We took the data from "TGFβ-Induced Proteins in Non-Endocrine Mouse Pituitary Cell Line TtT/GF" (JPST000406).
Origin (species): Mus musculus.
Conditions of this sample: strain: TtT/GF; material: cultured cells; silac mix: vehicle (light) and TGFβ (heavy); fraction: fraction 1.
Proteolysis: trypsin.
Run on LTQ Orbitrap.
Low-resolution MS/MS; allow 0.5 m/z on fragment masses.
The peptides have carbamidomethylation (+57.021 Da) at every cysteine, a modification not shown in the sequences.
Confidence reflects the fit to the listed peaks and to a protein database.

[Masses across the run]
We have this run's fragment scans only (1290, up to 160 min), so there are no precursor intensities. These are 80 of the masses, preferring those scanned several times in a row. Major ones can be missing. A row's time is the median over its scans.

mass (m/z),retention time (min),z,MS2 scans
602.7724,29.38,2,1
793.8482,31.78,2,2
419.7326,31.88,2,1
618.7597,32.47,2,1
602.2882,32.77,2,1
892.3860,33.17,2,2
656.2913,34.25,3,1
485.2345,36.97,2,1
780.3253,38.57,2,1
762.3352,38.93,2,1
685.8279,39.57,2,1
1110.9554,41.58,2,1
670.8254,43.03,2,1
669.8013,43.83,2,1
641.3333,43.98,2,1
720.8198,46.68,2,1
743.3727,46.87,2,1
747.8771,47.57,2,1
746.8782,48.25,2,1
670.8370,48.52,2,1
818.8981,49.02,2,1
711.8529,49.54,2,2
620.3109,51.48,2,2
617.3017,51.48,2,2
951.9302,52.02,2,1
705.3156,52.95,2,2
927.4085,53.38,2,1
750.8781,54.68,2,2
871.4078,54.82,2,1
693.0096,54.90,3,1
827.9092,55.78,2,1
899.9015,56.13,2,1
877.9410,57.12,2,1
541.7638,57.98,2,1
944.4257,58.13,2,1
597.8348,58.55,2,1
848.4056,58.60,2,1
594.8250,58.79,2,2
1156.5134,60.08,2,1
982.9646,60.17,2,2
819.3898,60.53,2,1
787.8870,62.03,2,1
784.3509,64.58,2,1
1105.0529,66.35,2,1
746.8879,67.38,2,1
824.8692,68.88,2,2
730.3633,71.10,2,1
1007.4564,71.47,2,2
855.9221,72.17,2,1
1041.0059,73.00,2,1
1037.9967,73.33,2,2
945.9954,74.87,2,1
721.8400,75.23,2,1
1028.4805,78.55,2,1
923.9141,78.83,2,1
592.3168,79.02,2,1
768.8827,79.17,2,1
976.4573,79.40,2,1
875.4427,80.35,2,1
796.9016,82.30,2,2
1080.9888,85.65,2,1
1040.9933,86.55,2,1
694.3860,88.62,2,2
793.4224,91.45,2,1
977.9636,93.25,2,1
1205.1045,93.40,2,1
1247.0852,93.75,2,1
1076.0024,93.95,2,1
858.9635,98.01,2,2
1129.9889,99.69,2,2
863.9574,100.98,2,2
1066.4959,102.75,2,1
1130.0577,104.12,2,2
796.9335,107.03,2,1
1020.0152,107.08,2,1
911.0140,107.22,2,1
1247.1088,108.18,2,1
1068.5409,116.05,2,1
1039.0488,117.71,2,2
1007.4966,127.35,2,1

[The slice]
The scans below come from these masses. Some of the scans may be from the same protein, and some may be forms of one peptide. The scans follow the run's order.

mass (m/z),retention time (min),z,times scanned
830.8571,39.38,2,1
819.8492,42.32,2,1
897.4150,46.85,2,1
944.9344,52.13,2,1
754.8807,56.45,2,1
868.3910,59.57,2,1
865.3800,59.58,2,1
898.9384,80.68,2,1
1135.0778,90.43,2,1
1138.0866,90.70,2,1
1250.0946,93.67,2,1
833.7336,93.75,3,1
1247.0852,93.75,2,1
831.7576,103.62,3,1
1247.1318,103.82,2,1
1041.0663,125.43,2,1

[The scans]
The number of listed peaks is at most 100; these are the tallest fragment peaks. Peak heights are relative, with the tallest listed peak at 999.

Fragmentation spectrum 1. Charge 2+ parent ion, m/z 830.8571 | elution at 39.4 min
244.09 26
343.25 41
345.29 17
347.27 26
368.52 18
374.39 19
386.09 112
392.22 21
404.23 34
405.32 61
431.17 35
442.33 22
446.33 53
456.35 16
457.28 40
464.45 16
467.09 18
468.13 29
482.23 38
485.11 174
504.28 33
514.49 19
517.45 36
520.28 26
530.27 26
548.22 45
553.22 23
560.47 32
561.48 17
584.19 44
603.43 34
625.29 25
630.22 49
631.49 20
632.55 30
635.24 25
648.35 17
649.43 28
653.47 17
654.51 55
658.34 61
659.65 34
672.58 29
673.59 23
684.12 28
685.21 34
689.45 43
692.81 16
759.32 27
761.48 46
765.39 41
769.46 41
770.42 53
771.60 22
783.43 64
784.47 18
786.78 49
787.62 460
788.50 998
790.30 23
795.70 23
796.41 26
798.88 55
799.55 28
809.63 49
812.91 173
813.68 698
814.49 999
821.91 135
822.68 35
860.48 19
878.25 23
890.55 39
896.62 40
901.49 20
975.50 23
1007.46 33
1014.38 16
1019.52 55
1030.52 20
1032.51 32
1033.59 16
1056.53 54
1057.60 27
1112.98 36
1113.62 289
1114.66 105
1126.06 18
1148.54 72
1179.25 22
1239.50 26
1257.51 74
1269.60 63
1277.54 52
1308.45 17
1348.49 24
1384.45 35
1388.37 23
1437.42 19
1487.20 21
Ranking:
1) M(+15.99)EDGVGCLETAEEAK(+6.02) 0.90
Source protein: Myosin-9 (Myh9, Q8VDD5)
Peak annotations: 431.17 b4-18; 482.23 y4; 520.28 a5; 530.27 b5-18; 548.22 b5; 654.51 y6; 783.43 y7; 784.47 y7 M+1; 821.91 prec-18^2; 1007.46 b9; 1056.53 y9; 1057.60 y9 M+1; 1113.62 y10; 1114.66 y10 M+1; 1269.60 y12

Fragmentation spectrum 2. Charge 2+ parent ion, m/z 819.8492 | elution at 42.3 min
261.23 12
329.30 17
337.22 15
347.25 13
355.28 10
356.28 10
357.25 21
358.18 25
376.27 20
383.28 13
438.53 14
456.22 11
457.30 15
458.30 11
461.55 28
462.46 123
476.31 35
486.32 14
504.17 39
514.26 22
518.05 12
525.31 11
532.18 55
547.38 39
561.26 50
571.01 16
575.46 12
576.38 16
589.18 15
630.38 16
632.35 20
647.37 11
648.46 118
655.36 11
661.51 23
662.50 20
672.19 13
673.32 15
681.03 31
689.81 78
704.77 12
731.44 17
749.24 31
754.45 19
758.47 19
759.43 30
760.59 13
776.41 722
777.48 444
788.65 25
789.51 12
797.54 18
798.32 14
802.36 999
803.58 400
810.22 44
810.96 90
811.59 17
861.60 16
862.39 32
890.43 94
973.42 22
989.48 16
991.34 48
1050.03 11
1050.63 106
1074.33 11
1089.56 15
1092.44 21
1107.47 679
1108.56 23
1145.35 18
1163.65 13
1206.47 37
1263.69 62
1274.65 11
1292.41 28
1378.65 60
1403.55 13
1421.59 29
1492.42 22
Ranking:
1) MEDGVGCLETAEEAK 0.99
Source protein: Myosin-9 (Myh9, Q8VDD5)
Peak annotations: 358.18 b3-18; 476.31 y4; 504.17 a5; 514.26 b5-18; 532.18 b5; 547.38 y5; 561.26 a6; 648.46 y6; 681.03 y13-18^2; 689.81 y13^2; 749.24 b7; 759.43 y7-18; 760.59 y7-18 M+1; 810.96 prec-18^2; 862.39 b8; 890.43 y8; 973.42 b9-18; 991.34 b9; 1050.63 y9; 1092.44 b10; 1107.47 y10; 1108.56 y10 M+1; 1206.47 y11; 1263.69 y12; 1292.41 b12; 1378.65 y13; 1421.59 b13

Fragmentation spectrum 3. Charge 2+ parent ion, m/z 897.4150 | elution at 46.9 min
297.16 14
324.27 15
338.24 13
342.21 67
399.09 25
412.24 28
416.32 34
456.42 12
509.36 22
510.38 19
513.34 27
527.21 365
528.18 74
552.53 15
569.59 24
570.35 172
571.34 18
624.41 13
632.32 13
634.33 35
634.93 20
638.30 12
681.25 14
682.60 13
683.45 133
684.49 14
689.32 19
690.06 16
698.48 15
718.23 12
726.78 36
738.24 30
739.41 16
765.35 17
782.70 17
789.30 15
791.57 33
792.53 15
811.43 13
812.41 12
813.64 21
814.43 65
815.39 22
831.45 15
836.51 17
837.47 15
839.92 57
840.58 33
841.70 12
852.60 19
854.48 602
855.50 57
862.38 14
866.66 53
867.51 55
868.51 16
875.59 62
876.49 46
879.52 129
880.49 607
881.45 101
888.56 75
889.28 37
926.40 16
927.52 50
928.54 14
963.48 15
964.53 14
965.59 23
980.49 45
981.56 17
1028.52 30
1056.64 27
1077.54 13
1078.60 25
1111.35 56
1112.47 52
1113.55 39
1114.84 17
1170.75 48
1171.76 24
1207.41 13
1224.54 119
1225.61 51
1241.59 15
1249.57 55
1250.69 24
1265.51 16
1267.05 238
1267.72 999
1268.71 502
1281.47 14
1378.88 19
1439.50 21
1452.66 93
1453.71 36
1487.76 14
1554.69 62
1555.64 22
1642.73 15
Ranking:
1) DPEGQPGGELMLGGTDSK(+6.02) 0.99
Source protein: Cathepsin D (Ctsd, P18242)
Peak annotations: 342.21 b3; 399.09 b4; 509.36 b5-18; 513.34 y5; 527.21 b5; 528.18 b5 M+1; 570.35 y6; 571.34 y6 M+1; 634.33 y13^2; 683.45 y7; 684.49 y7 M+1; 726.78 y15^2; 738.24 b8; 739.41 b8 M+1; 791.57 y16^2; 814.43 y8; 815.39 y8 M+1; 839.92 y17^2; 867.51 b9; 868.51 b9 M+1; 888.56 prec-18^2; 927.52 y9; 928.54 y9 M+1; 980.49 b10; 981.56 b10 M+1; 1056.64 y10; 1111.35 b11; 1170.75 y12; 1171.76 y12 M+1; 1224.54 b12; 1225.61 b12 M+1; 1249.57 y13-18; 1267.72 y13; 1268.71 y13 M+1; 1439.50 b15; 1452.66 y15; 1453.71 y15 M+1; 1554.69 b16; 1555.64 b16 M+1

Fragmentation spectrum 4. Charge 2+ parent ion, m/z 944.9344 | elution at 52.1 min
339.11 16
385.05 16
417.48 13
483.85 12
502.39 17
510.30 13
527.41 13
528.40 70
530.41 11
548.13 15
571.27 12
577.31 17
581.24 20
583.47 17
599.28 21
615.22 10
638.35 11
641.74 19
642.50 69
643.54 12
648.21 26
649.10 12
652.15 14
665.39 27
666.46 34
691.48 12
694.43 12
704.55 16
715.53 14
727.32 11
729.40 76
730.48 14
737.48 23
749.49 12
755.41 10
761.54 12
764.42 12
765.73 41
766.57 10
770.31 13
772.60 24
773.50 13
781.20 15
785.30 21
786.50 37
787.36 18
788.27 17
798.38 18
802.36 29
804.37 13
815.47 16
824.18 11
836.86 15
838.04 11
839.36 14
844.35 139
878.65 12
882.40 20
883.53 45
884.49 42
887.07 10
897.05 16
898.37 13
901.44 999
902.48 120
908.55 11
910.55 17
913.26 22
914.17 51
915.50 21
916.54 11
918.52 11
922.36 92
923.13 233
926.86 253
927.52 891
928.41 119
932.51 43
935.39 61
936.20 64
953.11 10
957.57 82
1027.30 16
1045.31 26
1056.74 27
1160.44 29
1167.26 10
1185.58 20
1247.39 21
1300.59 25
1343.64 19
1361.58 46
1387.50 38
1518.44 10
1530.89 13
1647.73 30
Ranking:
1) IQEMSDEVLDSNPYSR(+6.02) 0.99
Source protein: Ubiquitin-like modifier-activating enzyme 5 (Uba5, Q8VE47)
Peak annotations: 528.40 y4; 642.50 y5; 643.54 y5 M+1; 729.40 y6; 730.48 y6 M+1; 844.35 y7; 915.50 b8-17; 916.54 b8-17 M+1; 932.51 b8; 936.20 prec-18^2; 957.57 y8; 1045.31 b9; 1056.74 y9; 1160.44 b10; 1185.58 y10; 1247.39 b11; 1300.59 y11; 1361.58 b12; 1387.50 y12; 1647.73 y14

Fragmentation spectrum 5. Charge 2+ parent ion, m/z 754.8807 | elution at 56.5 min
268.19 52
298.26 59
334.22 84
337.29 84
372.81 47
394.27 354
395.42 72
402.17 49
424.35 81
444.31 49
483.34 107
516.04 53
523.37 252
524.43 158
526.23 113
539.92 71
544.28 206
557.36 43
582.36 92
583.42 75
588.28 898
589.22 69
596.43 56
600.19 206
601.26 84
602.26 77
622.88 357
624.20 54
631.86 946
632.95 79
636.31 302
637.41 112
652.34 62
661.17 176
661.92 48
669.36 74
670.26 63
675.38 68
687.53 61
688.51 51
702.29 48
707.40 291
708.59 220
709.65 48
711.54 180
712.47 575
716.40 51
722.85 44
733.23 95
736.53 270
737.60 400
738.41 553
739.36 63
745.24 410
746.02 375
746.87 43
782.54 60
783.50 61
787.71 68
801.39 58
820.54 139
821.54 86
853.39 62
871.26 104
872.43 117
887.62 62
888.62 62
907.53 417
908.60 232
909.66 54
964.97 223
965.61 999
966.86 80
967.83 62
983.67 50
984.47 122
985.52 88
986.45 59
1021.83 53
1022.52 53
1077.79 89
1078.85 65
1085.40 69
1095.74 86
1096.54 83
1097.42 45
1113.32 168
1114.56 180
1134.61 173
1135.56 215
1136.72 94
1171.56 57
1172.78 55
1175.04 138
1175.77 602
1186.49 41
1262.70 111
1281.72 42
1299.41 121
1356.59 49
Ranking:
1) DMSPLPESEVTLGK(+6.02) 0.99
Source protein: Microtubule-associated protein 4 (Map4, P27546)
Peak annotations: 334.22 b3; 424.35 y4; 483.34 y9^2; 523.37 y5; 526.23 b5-18; 539.92 y10^2; 544.28 b5; 588.28 y11^2; 631.86 y12^2; 652.34 y6; 965.61 y9; 1085.40 b10; 1175.77 y11; 1186.49 b11; 1262.70 y12; 1281.72 b12-18; 1356.59 b13

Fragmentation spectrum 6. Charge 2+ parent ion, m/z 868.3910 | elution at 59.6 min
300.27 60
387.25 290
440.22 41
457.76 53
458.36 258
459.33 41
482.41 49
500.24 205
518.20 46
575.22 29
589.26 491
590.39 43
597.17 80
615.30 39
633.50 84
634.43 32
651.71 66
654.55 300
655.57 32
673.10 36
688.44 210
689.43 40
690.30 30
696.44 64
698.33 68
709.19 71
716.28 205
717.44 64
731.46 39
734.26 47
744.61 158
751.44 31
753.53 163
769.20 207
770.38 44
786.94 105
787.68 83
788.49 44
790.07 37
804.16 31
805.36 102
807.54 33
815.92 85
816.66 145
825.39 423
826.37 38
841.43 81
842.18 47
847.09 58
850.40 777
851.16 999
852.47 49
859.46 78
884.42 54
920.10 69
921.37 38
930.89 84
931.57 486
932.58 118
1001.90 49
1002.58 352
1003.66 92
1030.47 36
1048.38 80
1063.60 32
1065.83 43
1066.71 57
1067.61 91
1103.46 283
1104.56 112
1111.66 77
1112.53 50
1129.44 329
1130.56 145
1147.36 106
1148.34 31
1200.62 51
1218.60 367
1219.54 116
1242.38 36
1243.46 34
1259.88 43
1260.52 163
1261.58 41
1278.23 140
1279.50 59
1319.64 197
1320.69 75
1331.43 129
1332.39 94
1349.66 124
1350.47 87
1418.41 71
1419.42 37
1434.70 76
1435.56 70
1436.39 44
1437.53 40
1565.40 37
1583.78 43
Ranking:
1) ETADTDTADQVMASFK(+6.02) 0.99
Source protein: Alpha-actinin-1 (Actn1, Q7TPR4)
Peak annotations: 300.27 y2; 387.25 y3; 440.22 y4-18; 458.36 y4; 459.33 y4 M+1; 500.24 b5-18; 518.20 b5; 589.26 y5; 590.39 y5 M+1; 615.30 b6-18; 633.50 b6; 634.43 b6 M+1; 688.44 y6; 689.43 y6 M+1; 716.28 b7-18; 717.44 b7-18 M+1; 734.26 b7; 744.61 y14-18^2; 753.53 y14^2; 805.36 b8; 816.66 y7; 859.46 prec-18^2; 931.57 y8; 932.58 y8 M+1; 1002.58 y9; 1003.66 y9 M+1; 1030.47 b10-18; 1048.38 b10; 1103.46 y10; 1104.56 y10 M+1; 1129.44 b11-18; 1147.36 b11; 1148.34 b11 M+1; 1200.62 y11-18; 1218.60 y11; 1219.54 y11 M+1; 1260.52 b12-18; 1319.64 y12; 1320.69 y12 M+1; 1349.66 b13; 1350.47 b13 M+1; 1434.70 y13; 1435.56 y13 M+1; 1583.78 b15

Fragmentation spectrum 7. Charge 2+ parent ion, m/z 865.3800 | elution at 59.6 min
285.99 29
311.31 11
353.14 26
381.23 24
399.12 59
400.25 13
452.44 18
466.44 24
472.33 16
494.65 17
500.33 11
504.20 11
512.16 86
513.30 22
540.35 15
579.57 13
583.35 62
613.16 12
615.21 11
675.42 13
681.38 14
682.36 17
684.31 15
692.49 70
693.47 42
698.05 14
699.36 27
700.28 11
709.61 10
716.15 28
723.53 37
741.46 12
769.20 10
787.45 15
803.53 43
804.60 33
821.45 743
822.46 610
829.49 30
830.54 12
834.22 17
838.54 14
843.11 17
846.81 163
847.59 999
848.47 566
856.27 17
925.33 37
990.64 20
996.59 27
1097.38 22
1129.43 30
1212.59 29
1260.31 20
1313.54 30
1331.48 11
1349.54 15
Relative to scan 6, this peptide measures about 6.02 Da lighter. Moved by the same mass: that scan's y3 to 381.23, y5 to 583.35, y8 to 925.33, y9 to 996.59, y10 to 1097.38.
Ranking:
1) ETADTDTADQVMASFK 0.90
Source protein: Alpha-actinin-1 (Actn1, Q7TPR4)
Peak annotations: 381.23 y3; 399.12 b4-18; 400.25 b4-18 M+1; 583.35 y5; 716.15 b7-18; 925.33 y8; 996.59 y9; 1097.38 y10; 1129.43 b11-18; 1212.59 y11; 1313.54 y12

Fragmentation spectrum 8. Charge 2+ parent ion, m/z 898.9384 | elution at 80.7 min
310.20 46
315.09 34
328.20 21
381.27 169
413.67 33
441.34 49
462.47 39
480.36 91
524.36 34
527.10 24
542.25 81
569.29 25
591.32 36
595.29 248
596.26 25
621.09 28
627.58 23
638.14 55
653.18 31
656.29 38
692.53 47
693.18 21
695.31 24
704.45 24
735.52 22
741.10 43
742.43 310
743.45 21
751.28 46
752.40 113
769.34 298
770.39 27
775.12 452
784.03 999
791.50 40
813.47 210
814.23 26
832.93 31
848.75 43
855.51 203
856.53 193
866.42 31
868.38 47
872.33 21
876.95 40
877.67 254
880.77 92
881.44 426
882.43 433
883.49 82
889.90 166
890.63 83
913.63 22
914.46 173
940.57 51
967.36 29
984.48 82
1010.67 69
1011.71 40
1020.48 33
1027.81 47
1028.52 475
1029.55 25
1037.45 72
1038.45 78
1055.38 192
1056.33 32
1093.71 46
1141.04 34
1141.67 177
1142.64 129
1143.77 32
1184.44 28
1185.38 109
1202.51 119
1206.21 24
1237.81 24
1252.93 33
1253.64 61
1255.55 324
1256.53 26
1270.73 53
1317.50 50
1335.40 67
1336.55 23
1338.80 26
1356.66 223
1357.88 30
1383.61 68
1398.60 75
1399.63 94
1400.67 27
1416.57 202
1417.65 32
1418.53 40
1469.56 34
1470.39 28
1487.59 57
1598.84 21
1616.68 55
Ranking:
1) DDPLTNLNTAFDVAER(+6.02) 0.99
Source protein: Alpha-actinin-1 (Actn1, Q7TPR4)
Peak annotations: 328.20 b3; 381.27 y3; 441.34 b4; 480.36 y4; 524.36 b5-18; 542.25 b5; 595.29 y5; 596.26 y5 M+1; 638.14 b6-18; 656.29 b6; 742.43 y6; 743.45 y6 M+1; 751.28 b7-18; 752.40 b7-17; 769.34 b7; 770.39 b7 M+1; 775.12 y14-18^2; 784.03 y14^2; 813.47 y7; 866.42 b8-17; 889.90 prec-18^2; 914.46 y8; 967.36 b9-17; 984.48 b9; 1028.52 y9; 1029.55 y9 M+1; 1037.45 b10-18; 1038.45 b10-17; 1055.38 b10; 1056.33 b10 M+1; 1141.67 y10; 1142.64 y10 M+1; 1184.44 b11-18; 1185.38 b11-17; 1202.51 b11; 1255.55 y11; 1256.53 y11 M+1; 1317.50 b12; 1338.80 y12-18; 1356.66 y12; 1398.60 b13-18; 1399.63 b13-17; 1400.67 b13-17 M+1; 1416.57 b13; 1417.65 b13 M+1; 1487.59 b14; 1598.84 b15-18; 1616.68 b15

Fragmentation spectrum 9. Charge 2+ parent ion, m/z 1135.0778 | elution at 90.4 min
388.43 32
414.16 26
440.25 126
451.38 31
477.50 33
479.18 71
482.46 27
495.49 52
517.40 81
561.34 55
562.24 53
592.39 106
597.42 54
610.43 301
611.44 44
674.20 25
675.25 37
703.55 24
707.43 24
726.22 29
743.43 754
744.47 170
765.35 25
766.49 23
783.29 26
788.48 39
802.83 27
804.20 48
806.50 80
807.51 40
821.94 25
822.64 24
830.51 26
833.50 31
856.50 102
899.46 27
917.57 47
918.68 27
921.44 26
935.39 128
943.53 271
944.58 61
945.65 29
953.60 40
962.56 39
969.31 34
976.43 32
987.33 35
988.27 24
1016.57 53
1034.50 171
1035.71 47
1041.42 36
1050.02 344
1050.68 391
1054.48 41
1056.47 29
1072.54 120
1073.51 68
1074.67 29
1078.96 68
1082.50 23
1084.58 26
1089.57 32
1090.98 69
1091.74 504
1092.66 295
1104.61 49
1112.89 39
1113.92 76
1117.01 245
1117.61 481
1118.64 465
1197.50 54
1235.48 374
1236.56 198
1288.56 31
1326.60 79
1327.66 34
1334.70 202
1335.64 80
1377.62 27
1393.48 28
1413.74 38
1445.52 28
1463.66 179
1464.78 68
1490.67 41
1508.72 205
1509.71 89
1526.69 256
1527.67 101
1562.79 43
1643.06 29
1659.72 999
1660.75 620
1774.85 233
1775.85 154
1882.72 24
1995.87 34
Ranking:
1) LGPGGLDPVEVYESLPEELQK 0.99
Source protein: Hsp90 co-chaperone Cdc37 (Cdc37, Q61081)
Peak annotations: 517.40 y4; 592.39 b7-18; 610.43 b7; 611.44 b7 M+1; 707.43 b8; 743.43 y6; 744.47 y6 M+1; 788.48 b9-18; 806.50 b9; 807.51 b9 M+1; 830.51 y14^2; 856.50 y7; 917.57 b10-18; 918.68 b10-18 M+1; 935.39 b10; 943.53 y8; 1016.57 b11-18; 1034.50 b11; 1050.02 y19^2; 1054.48 y9-18; 1072.54 y9; 1073.51 y9 M+1; 1197.50 b12; 1235.48 y10; 1236.56 y10 M+1; 1326.60 b13; 1327.66 b13 M+1; 1334.70 y11; 1335.64 y11 M+1; 1413.74 b14; 1463.66 y12; 1464.78 y12 M+1; 1508.72 b15-18; 1509.71 b15-18 M+1; 1526.69 b15; 1527.67 b15 M+1; 1562.79 y13; 1659.72 y14; 1660.75 y14 M+1; 1774.85 y15; 1775.85 y15 M+1

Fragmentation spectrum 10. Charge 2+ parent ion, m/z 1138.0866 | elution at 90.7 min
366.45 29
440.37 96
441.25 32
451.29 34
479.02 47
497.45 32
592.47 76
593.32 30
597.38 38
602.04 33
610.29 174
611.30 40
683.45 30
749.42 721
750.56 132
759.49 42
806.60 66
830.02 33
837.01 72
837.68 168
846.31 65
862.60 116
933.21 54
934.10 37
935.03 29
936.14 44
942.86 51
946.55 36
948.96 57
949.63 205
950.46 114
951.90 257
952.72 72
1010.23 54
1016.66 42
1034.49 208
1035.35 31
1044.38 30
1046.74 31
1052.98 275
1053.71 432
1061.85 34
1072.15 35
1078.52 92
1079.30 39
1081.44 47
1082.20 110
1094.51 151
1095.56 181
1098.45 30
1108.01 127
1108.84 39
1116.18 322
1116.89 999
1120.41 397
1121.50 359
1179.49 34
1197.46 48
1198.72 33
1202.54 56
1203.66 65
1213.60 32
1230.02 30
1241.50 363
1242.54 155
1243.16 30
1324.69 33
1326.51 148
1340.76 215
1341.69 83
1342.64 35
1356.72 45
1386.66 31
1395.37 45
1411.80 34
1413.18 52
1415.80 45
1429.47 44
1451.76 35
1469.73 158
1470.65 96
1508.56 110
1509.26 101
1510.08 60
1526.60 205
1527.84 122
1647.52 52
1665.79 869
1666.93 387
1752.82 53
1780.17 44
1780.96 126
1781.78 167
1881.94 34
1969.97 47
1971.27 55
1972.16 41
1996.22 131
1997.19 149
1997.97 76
Compared with scan 9, the neutral mass is about 6.02 Da heavier. Shared peaks include scan 9's b7, b9, b11, b12, b13 and b15. Moved by the same mass: scan 9's y6 to 749.42, y7 to 862.60, y8 to 949.63, y9 to 1078.52, y10 to 1241.50.
Ranking:
1) LGPGGLDPVEVYESLPEELQK(+6.02) 0.99
Source protein: Hsp90 co-chaperone Cdc37 (Cdc37, Q61081)
Peak annotations: 592.47 b7-18; 593.32 b7-18 M+1; 610.29 b7; 611.30 b7 M+1; 749.42 y6; 750.56 y6 M+1; 806.60 b9; 862.60 y7; 949.63 y8; 950.46 y8 M+1; 1034.49 b11; 1035.35 b11 M+1; 1052.98 y19^2; 1078.52 y9; 1179.49 b12-18; 1197.46 b12; 1241.50 y10; 1242.54 y10 M+1; 1326.51 b13; 1340.76 y11; 1341.69 y11 M+1; 1451.76 y12-18; 1469.73 y12; 1470.65 y12 M+1; 1508.56 b15-18; 1526.60 b15; 1665.79 y14; 1666.93 y14 M+1; 1752.82 b17; 1780.96 y15; 1781.78 y15 M+1; 1881.94 b18

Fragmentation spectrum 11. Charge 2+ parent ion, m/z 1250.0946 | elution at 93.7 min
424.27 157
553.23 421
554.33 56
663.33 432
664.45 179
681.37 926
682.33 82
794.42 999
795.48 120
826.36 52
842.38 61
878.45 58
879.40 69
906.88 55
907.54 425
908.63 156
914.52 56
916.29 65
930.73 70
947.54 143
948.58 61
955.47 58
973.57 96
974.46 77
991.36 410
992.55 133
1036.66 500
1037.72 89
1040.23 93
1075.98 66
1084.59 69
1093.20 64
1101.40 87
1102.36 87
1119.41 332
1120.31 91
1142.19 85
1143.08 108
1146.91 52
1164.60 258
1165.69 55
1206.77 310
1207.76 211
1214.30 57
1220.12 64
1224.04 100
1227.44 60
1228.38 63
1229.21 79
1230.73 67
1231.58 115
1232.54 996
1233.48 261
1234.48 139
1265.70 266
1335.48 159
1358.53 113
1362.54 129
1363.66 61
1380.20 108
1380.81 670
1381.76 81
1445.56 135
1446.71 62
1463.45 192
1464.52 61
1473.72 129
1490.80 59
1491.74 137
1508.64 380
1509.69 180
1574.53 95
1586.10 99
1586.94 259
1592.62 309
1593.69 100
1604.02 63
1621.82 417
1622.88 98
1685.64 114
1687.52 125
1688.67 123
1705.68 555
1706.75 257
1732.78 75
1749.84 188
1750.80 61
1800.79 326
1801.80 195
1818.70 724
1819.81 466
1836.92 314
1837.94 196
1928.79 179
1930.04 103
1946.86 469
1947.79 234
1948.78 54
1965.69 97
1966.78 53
Ranking:
1) DFSALESQLQDTQELLQEENR(+6.02) 0.99
Source protein: Myosin-9 (Myh9, Q8VDD5)
Peak annotations: 424.27 y3; 553.23 y4; 554.33 y4 M+1; 663.33 b6; 664.45 b6 M+1; 681.37 y5; 682.33 y5 M+1; 794.42 y6; 795.48 y6 M+1; 878.45 b8; 907.54 y7; 908.63 y7 M+1; 973.57 b9-18; 991.36 b9; 992.55 b9 M+1; 1036.66 y8; 1037.72 y8 M+1; 1040.23 y17^2; 1101.40 b10-18; 1119.41 b10 or y19^2; 1164.60 y9; 1165.69 y9 M+1; 1265.70 y10; 1335.48 b12; 1380.81 y11; 1381.76 y11 M+1; 1445.56 b13-18; 1463.45 b13; 1464.52 b13 M+1; 1490.80 y12-18; 1491.74 y12-17; 1508.64 y12; 1509.69 y12 M+1; 1592.62 b14; 1593.69 b14 M+1; 1621.82 y13; 1622.88 y13 M+1; 1705.68 b15; 1706.75 b15 M+1; 1732.78 y14-17; 1749.84 y14; 1750.80 y14 M+1; 1800.79 b16-18; 1801.80 b16-18 M+1; 1818.70 b16; 1819.81 b16 M+1; 1836.92 y15; 1837.94 y15 M+1; 1928.79 b17-18; 1946.86 b17; 1947.79 b17 M+1

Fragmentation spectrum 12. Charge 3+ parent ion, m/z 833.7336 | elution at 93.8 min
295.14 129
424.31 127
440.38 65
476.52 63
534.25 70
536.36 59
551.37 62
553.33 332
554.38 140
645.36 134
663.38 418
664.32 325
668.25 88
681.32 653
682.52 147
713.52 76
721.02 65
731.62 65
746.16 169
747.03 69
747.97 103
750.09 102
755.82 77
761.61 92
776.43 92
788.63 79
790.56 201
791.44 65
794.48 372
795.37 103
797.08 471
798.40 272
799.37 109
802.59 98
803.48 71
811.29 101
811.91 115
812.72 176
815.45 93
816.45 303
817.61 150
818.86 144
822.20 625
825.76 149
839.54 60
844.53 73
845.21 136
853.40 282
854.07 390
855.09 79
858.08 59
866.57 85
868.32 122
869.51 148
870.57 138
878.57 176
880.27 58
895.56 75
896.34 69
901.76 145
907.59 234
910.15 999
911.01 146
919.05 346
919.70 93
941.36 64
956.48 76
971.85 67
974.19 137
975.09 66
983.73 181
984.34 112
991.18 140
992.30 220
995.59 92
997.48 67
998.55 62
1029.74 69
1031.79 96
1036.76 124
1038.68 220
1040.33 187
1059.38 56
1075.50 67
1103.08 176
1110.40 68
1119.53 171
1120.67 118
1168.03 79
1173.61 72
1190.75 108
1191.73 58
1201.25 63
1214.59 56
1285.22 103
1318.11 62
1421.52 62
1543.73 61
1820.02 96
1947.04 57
The same neutral mass as scan 11, at another charge and at about the same time. Recurring here: scan 11's b8, b17, y3, y4, y5, y6, y7 and y17^2.
Ranking:
1) DFSALESQLQDTQELLQEENR(+6.02) 0.99
Source protein: Myosin-9 (Myh9, Q8VDD5)
Peak annotations: 295.14 y2; 424.31 y3; 534.25 b5; 536.36 y4-17; 551.37 b10-18^2; 553.33 y4; 554.38 y4 M+1; 645.36 b6-18; 663.38 b6; 668.25 b12^2; 681.32 y5; 746.16 y12-18^2; 776.43 y6-18; 794.48 y6; 795.37 y6 M+1; 797.08 b14^2; 802.59 y13-18^2; 811.91 y13^2; 844.53 b15-18^2; 853.40 b15^2; 866.57 y14-18^2; 878.57 b8; 907.59 y7; 910.15 b16^2; 919.05 y15^2; 974.19 b17^2; 983.73 y16^2; 1029.74 b18-18^2; 1038.68 b18^2; 1040.33 y17^2; 1075.50 y18^2; 1103.08 b19^2; 1119.53 b10 or y19^2; 1947.04 b17

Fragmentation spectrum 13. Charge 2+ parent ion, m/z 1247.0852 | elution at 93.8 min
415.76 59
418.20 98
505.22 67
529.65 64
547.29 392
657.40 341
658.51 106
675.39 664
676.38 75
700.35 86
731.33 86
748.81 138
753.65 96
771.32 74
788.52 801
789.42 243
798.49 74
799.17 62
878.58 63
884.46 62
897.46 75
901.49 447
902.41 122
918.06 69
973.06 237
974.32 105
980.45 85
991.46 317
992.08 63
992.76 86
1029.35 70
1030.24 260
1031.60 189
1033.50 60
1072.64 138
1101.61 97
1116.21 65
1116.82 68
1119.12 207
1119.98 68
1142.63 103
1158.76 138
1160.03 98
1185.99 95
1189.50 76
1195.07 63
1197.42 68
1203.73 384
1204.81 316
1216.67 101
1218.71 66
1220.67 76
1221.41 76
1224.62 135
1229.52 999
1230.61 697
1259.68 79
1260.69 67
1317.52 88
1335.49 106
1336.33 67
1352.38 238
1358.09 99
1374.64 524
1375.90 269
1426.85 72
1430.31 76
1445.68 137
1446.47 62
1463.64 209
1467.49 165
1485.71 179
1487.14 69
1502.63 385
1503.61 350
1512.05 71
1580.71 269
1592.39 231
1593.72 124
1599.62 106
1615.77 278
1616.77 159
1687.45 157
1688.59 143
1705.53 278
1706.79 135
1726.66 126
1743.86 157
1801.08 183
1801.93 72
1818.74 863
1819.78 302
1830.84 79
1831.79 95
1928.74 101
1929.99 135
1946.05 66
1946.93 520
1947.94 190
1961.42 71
Compared with scan 11, this peptide measures about 6.02 Da lighter. Recurring here: scan 11's b8, b9, b12, b13, b16 and b17. Shifted by that mass: that scan's y3 to 418.20, y4 to 547.29, y5 to 675.39, y6 to 788.52, y7 to 901.49.
Ranking:
1) DFSALESQLQDTQELLQEENR 0.99
Source protein: Myosin-9 (Myh9, Q8VDD5)
Peak annotations: 418.20 y3; 547.29 y4; 675.39 y5; 676.38 y5 M+1; 771.32 y6-17; 788.52 y6; 789.42 y6 M+1; 878.58 b8; 884.46 y7-17; 901.49 y7; 902.41 y7 M+1; 974.32 b9-17; 980.45 y16^2; 991.46 b9; 1072.64 y18^2; 1101.61 b10-18; 1116.21 y19^2; 1158.76 y9; 1189.50 y20^2; 1216.67 b11-18; 1259.68 y10; 1260.69 y10 M+1; 1317.52 b12-18; 1335.49 b12; 1336.33 b12 M+1; 1374.64 y11; 1445.68 b13-18; 1463.64 b13; 1485.71 y12-17; 1502.63 y12; 1503.61 y12 M+1; 1615.77 y13; 1616.77 y13 M+1; 1743.86 y14; 1818.74 b16; 1819.78 b16 M+1; 1830.84 y15; 1831.79 y15 M+1; 1929.99 b17-17; 1946.93 b17; 1947.94 b17 M+1

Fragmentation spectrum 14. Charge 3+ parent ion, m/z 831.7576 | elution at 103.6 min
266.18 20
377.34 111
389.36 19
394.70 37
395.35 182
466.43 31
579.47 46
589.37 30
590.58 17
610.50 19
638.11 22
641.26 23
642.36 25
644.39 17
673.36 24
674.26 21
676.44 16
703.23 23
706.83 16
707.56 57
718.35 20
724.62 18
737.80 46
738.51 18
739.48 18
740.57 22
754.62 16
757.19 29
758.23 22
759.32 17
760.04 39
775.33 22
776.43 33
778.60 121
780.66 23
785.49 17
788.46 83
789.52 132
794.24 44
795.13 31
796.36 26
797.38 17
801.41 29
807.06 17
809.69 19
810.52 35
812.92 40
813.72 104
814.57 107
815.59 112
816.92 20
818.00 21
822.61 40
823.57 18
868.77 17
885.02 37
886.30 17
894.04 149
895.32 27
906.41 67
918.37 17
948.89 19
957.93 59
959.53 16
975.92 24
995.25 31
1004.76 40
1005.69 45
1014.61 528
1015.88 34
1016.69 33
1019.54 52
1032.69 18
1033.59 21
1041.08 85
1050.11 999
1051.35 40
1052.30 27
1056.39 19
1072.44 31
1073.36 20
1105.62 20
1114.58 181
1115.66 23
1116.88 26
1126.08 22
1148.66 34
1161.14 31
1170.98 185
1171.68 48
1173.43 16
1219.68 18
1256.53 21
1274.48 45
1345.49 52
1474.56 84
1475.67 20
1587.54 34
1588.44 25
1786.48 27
Ranking:
1) LEGDSTDLSDQIAELQAQIAELK(+6.02) 0.99
Source protein: Myosin-9 (Myh9, Q8VDD5)
Peak annotations: 266.18 y2; 377.34 y3-18; 395.35 y3; 466.43 y4; 579.47 y5; 673.36 b13^2; 707.56 y6; 718.35 b7; 737.80 b14^2; 778.60 y7; 788.46 y14^2; 885.02 b17-18^2; 894.04 b17^2; 906.41 y8; 957.93 b18^2; 1014.61 b19^2; 1019.54 y9; 1041.08 b20-18^2; 1050.11 b20^2; 1114.58 b21^2; 1126.08 y21^2; 1148.66 y10; 1170.98 b22^2; 1219.68 y11; 1256.53 b12-18; 1274.48 b12; 1345.49 b13; 1474.56 b14; 1475.67 b14 M+1; 1587.54 b15; 1588.44 b15 M+1

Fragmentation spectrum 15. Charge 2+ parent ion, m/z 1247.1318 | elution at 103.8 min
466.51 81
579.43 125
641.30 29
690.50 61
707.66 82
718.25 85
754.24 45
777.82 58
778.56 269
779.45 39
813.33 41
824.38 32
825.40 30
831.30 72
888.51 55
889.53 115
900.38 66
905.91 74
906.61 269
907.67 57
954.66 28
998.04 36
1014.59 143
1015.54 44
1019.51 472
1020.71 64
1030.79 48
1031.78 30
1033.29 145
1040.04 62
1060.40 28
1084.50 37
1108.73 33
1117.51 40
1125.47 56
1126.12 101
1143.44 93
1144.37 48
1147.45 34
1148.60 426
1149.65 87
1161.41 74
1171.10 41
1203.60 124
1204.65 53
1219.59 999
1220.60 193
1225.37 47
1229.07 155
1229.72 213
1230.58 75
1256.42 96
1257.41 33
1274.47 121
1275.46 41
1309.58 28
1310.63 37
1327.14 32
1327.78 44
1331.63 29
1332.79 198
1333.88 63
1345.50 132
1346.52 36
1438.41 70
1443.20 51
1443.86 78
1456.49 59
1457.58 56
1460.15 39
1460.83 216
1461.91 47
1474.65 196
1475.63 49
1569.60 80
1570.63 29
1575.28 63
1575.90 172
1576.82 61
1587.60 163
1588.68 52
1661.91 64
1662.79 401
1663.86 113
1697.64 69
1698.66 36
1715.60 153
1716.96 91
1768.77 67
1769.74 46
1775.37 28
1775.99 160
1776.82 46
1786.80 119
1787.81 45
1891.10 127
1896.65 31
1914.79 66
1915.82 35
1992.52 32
The same neutral mass as scan 14, in a different charge state and at about the same time. The peaks in common include that scan's y5, y6, y7, y8, y9, y10, y11 and y21^2.
Ranking:
1) LEGDSTDLSDQIAELQAQIAELK(+6.02) 0.99
Source protein: Myosin-9 (Myh9, Q8VDD5)
Peak annotations: 466.51 y4; 579.43 y5; 707.66 y6; 718.25 b7; 778.56 y7; 779.45 y7 M+1; 813.33 b8-18; 831.30 b8; 889.53 y8-17; 900.38 b9-18; 906.61 y8; 907.67 y8 M+1; 1019.51 y9; 1020.71 y9 M+1; 1033.29 b10; 1040.04 y19^2; 1126.12 y21^2; 1143.44 b11-18; 1148.60 y10; 1149.65 y10 M+1; 1161.41 b11; 1219.59 y11; 1220.60 y11 M+1; 1256.42 b12-18; 1274.47 b12; 1275.46 b12 M+1; 1332.79 y12; 1333.88 y12 M+1; 1345.50 b13; 1346.52 b13 M+1; 1443.86 y13-17; 1456.49 b14-18; 1460.83 y13; 1461.91 y13 M+1; 1474.65 b14; 1475.63 b14 M+1; 1569.60 b15-18; 1575.90 y14; 1576.82 y14 M+1; 1587.60 b15; 1588.68 b15 M+1; 1662.79 y15; 1663.86 y15 M+1; 1697.64 b16-18; 1715.60 b16; 1768.77 b17-18; 1775.99 y16; 1776.82 y16 M+1; 1786.80 b17; 1787.81 b17 M+1; 1891.10 y17; 1914.79 b18; 1915.82 b18 M+1

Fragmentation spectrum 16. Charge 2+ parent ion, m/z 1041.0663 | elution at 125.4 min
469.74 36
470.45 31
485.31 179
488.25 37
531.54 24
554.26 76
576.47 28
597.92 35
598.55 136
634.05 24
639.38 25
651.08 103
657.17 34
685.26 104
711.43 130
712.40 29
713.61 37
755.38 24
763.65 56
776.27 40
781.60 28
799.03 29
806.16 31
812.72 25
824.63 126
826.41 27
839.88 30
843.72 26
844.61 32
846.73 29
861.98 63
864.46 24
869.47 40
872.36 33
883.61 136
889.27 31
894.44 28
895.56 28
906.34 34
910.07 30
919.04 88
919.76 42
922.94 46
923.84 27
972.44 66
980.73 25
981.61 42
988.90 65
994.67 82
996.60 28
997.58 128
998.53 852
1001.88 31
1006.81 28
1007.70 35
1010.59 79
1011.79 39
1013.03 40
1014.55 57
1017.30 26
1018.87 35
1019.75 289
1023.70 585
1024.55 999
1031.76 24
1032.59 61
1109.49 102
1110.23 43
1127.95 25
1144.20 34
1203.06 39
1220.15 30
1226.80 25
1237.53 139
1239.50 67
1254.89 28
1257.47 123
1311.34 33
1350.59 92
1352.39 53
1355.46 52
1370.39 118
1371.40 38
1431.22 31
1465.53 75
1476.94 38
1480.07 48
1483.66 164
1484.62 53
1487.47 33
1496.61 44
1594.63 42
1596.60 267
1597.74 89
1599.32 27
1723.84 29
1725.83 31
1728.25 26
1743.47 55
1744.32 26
Ranking:
1) MLLEDELQDAVLLLFANK(+6.02) 0.99
Source protein: ADP-ribosylation factor 4 (Arf4, P61750)
Peak annotations: 485.31 y4; 598.55 y5; 711.43 y6; 712.40 y6 M+1; 824.63 y7; 826.41 b7-18; 919.04 y16^2; 972.44 b8; 994.67 y9; 1109.49 y10; 1237.53 y11; 1239.50 b11-18; 1257.47 b11; 1350.59 y12; 1370.39 b12; 1371.40 b12 M+1; 1483.66 b13; 1484.62 b13 M+1; 1594.63 y14; 1596.60 b14; 1597.74 b14 M+1; 1723.84 y15; 1725.83 b15-18

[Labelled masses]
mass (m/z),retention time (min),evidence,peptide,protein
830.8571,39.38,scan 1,M(+15.99)EDGVGCLETAEEAK(+6.02),Myh9
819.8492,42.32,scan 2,MEDGVGCLETAEEAK,Myh9
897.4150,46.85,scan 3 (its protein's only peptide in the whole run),DPEGQPGGELMLGGTDSK(+6.02),Ctsd (rests on one peptide)
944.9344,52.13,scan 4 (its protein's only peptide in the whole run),IQEMSDEVLDSNPYSR(+6.02),Uba5 (rests on one peptide)
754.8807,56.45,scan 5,DMSPLPESEVTLGK(+6.02),Map4
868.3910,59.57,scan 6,ETADTDTADQVMASFK(+6.02),Actn1
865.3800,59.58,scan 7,ETADTDTADQVMASFK,Actn1
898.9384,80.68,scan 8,DDPLTNLNTAFDVAER(+6.02),Actn1
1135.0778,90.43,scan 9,LGPGGLDPVEVYESLPEELQK,Cdc37
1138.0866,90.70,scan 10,LGPGGLDPVEVYESLPEELQK(+6.02),Cdc37
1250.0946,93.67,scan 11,DFSALESQLQDTQELLQEENR(+6.02),Myh9
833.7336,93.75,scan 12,DFSALESQLQDTQELLQEENR(+6.02),Myh9
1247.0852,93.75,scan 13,DFSALESQLQDTQELLQEENR,Myh9
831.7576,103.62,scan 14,LEGDSTDLSDQIAELQAQIAELK(+6.02),Myh9
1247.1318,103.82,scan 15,LEGDSTDLSDQIAELQAQIAELK(+6.02),Myh9
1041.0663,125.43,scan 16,MLLEDELQDAVLLLFANK(+6.02),Arf4

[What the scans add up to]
- Scans 1, 2, 11, 12, 13, 14 and 15: 3 peptides of Myosin-9 (Myh9, Q8VDD5). These scans cover residues 1053-1075, 1302-1322 and 1373-1387 of its 1960 residues.
- Scans 6, 7 and 8: 2 peptides of Alpha-actinin-1 (Actn1, Q7TPR4). These scans cover residues 199-214 and 819-834 of its 892 residues.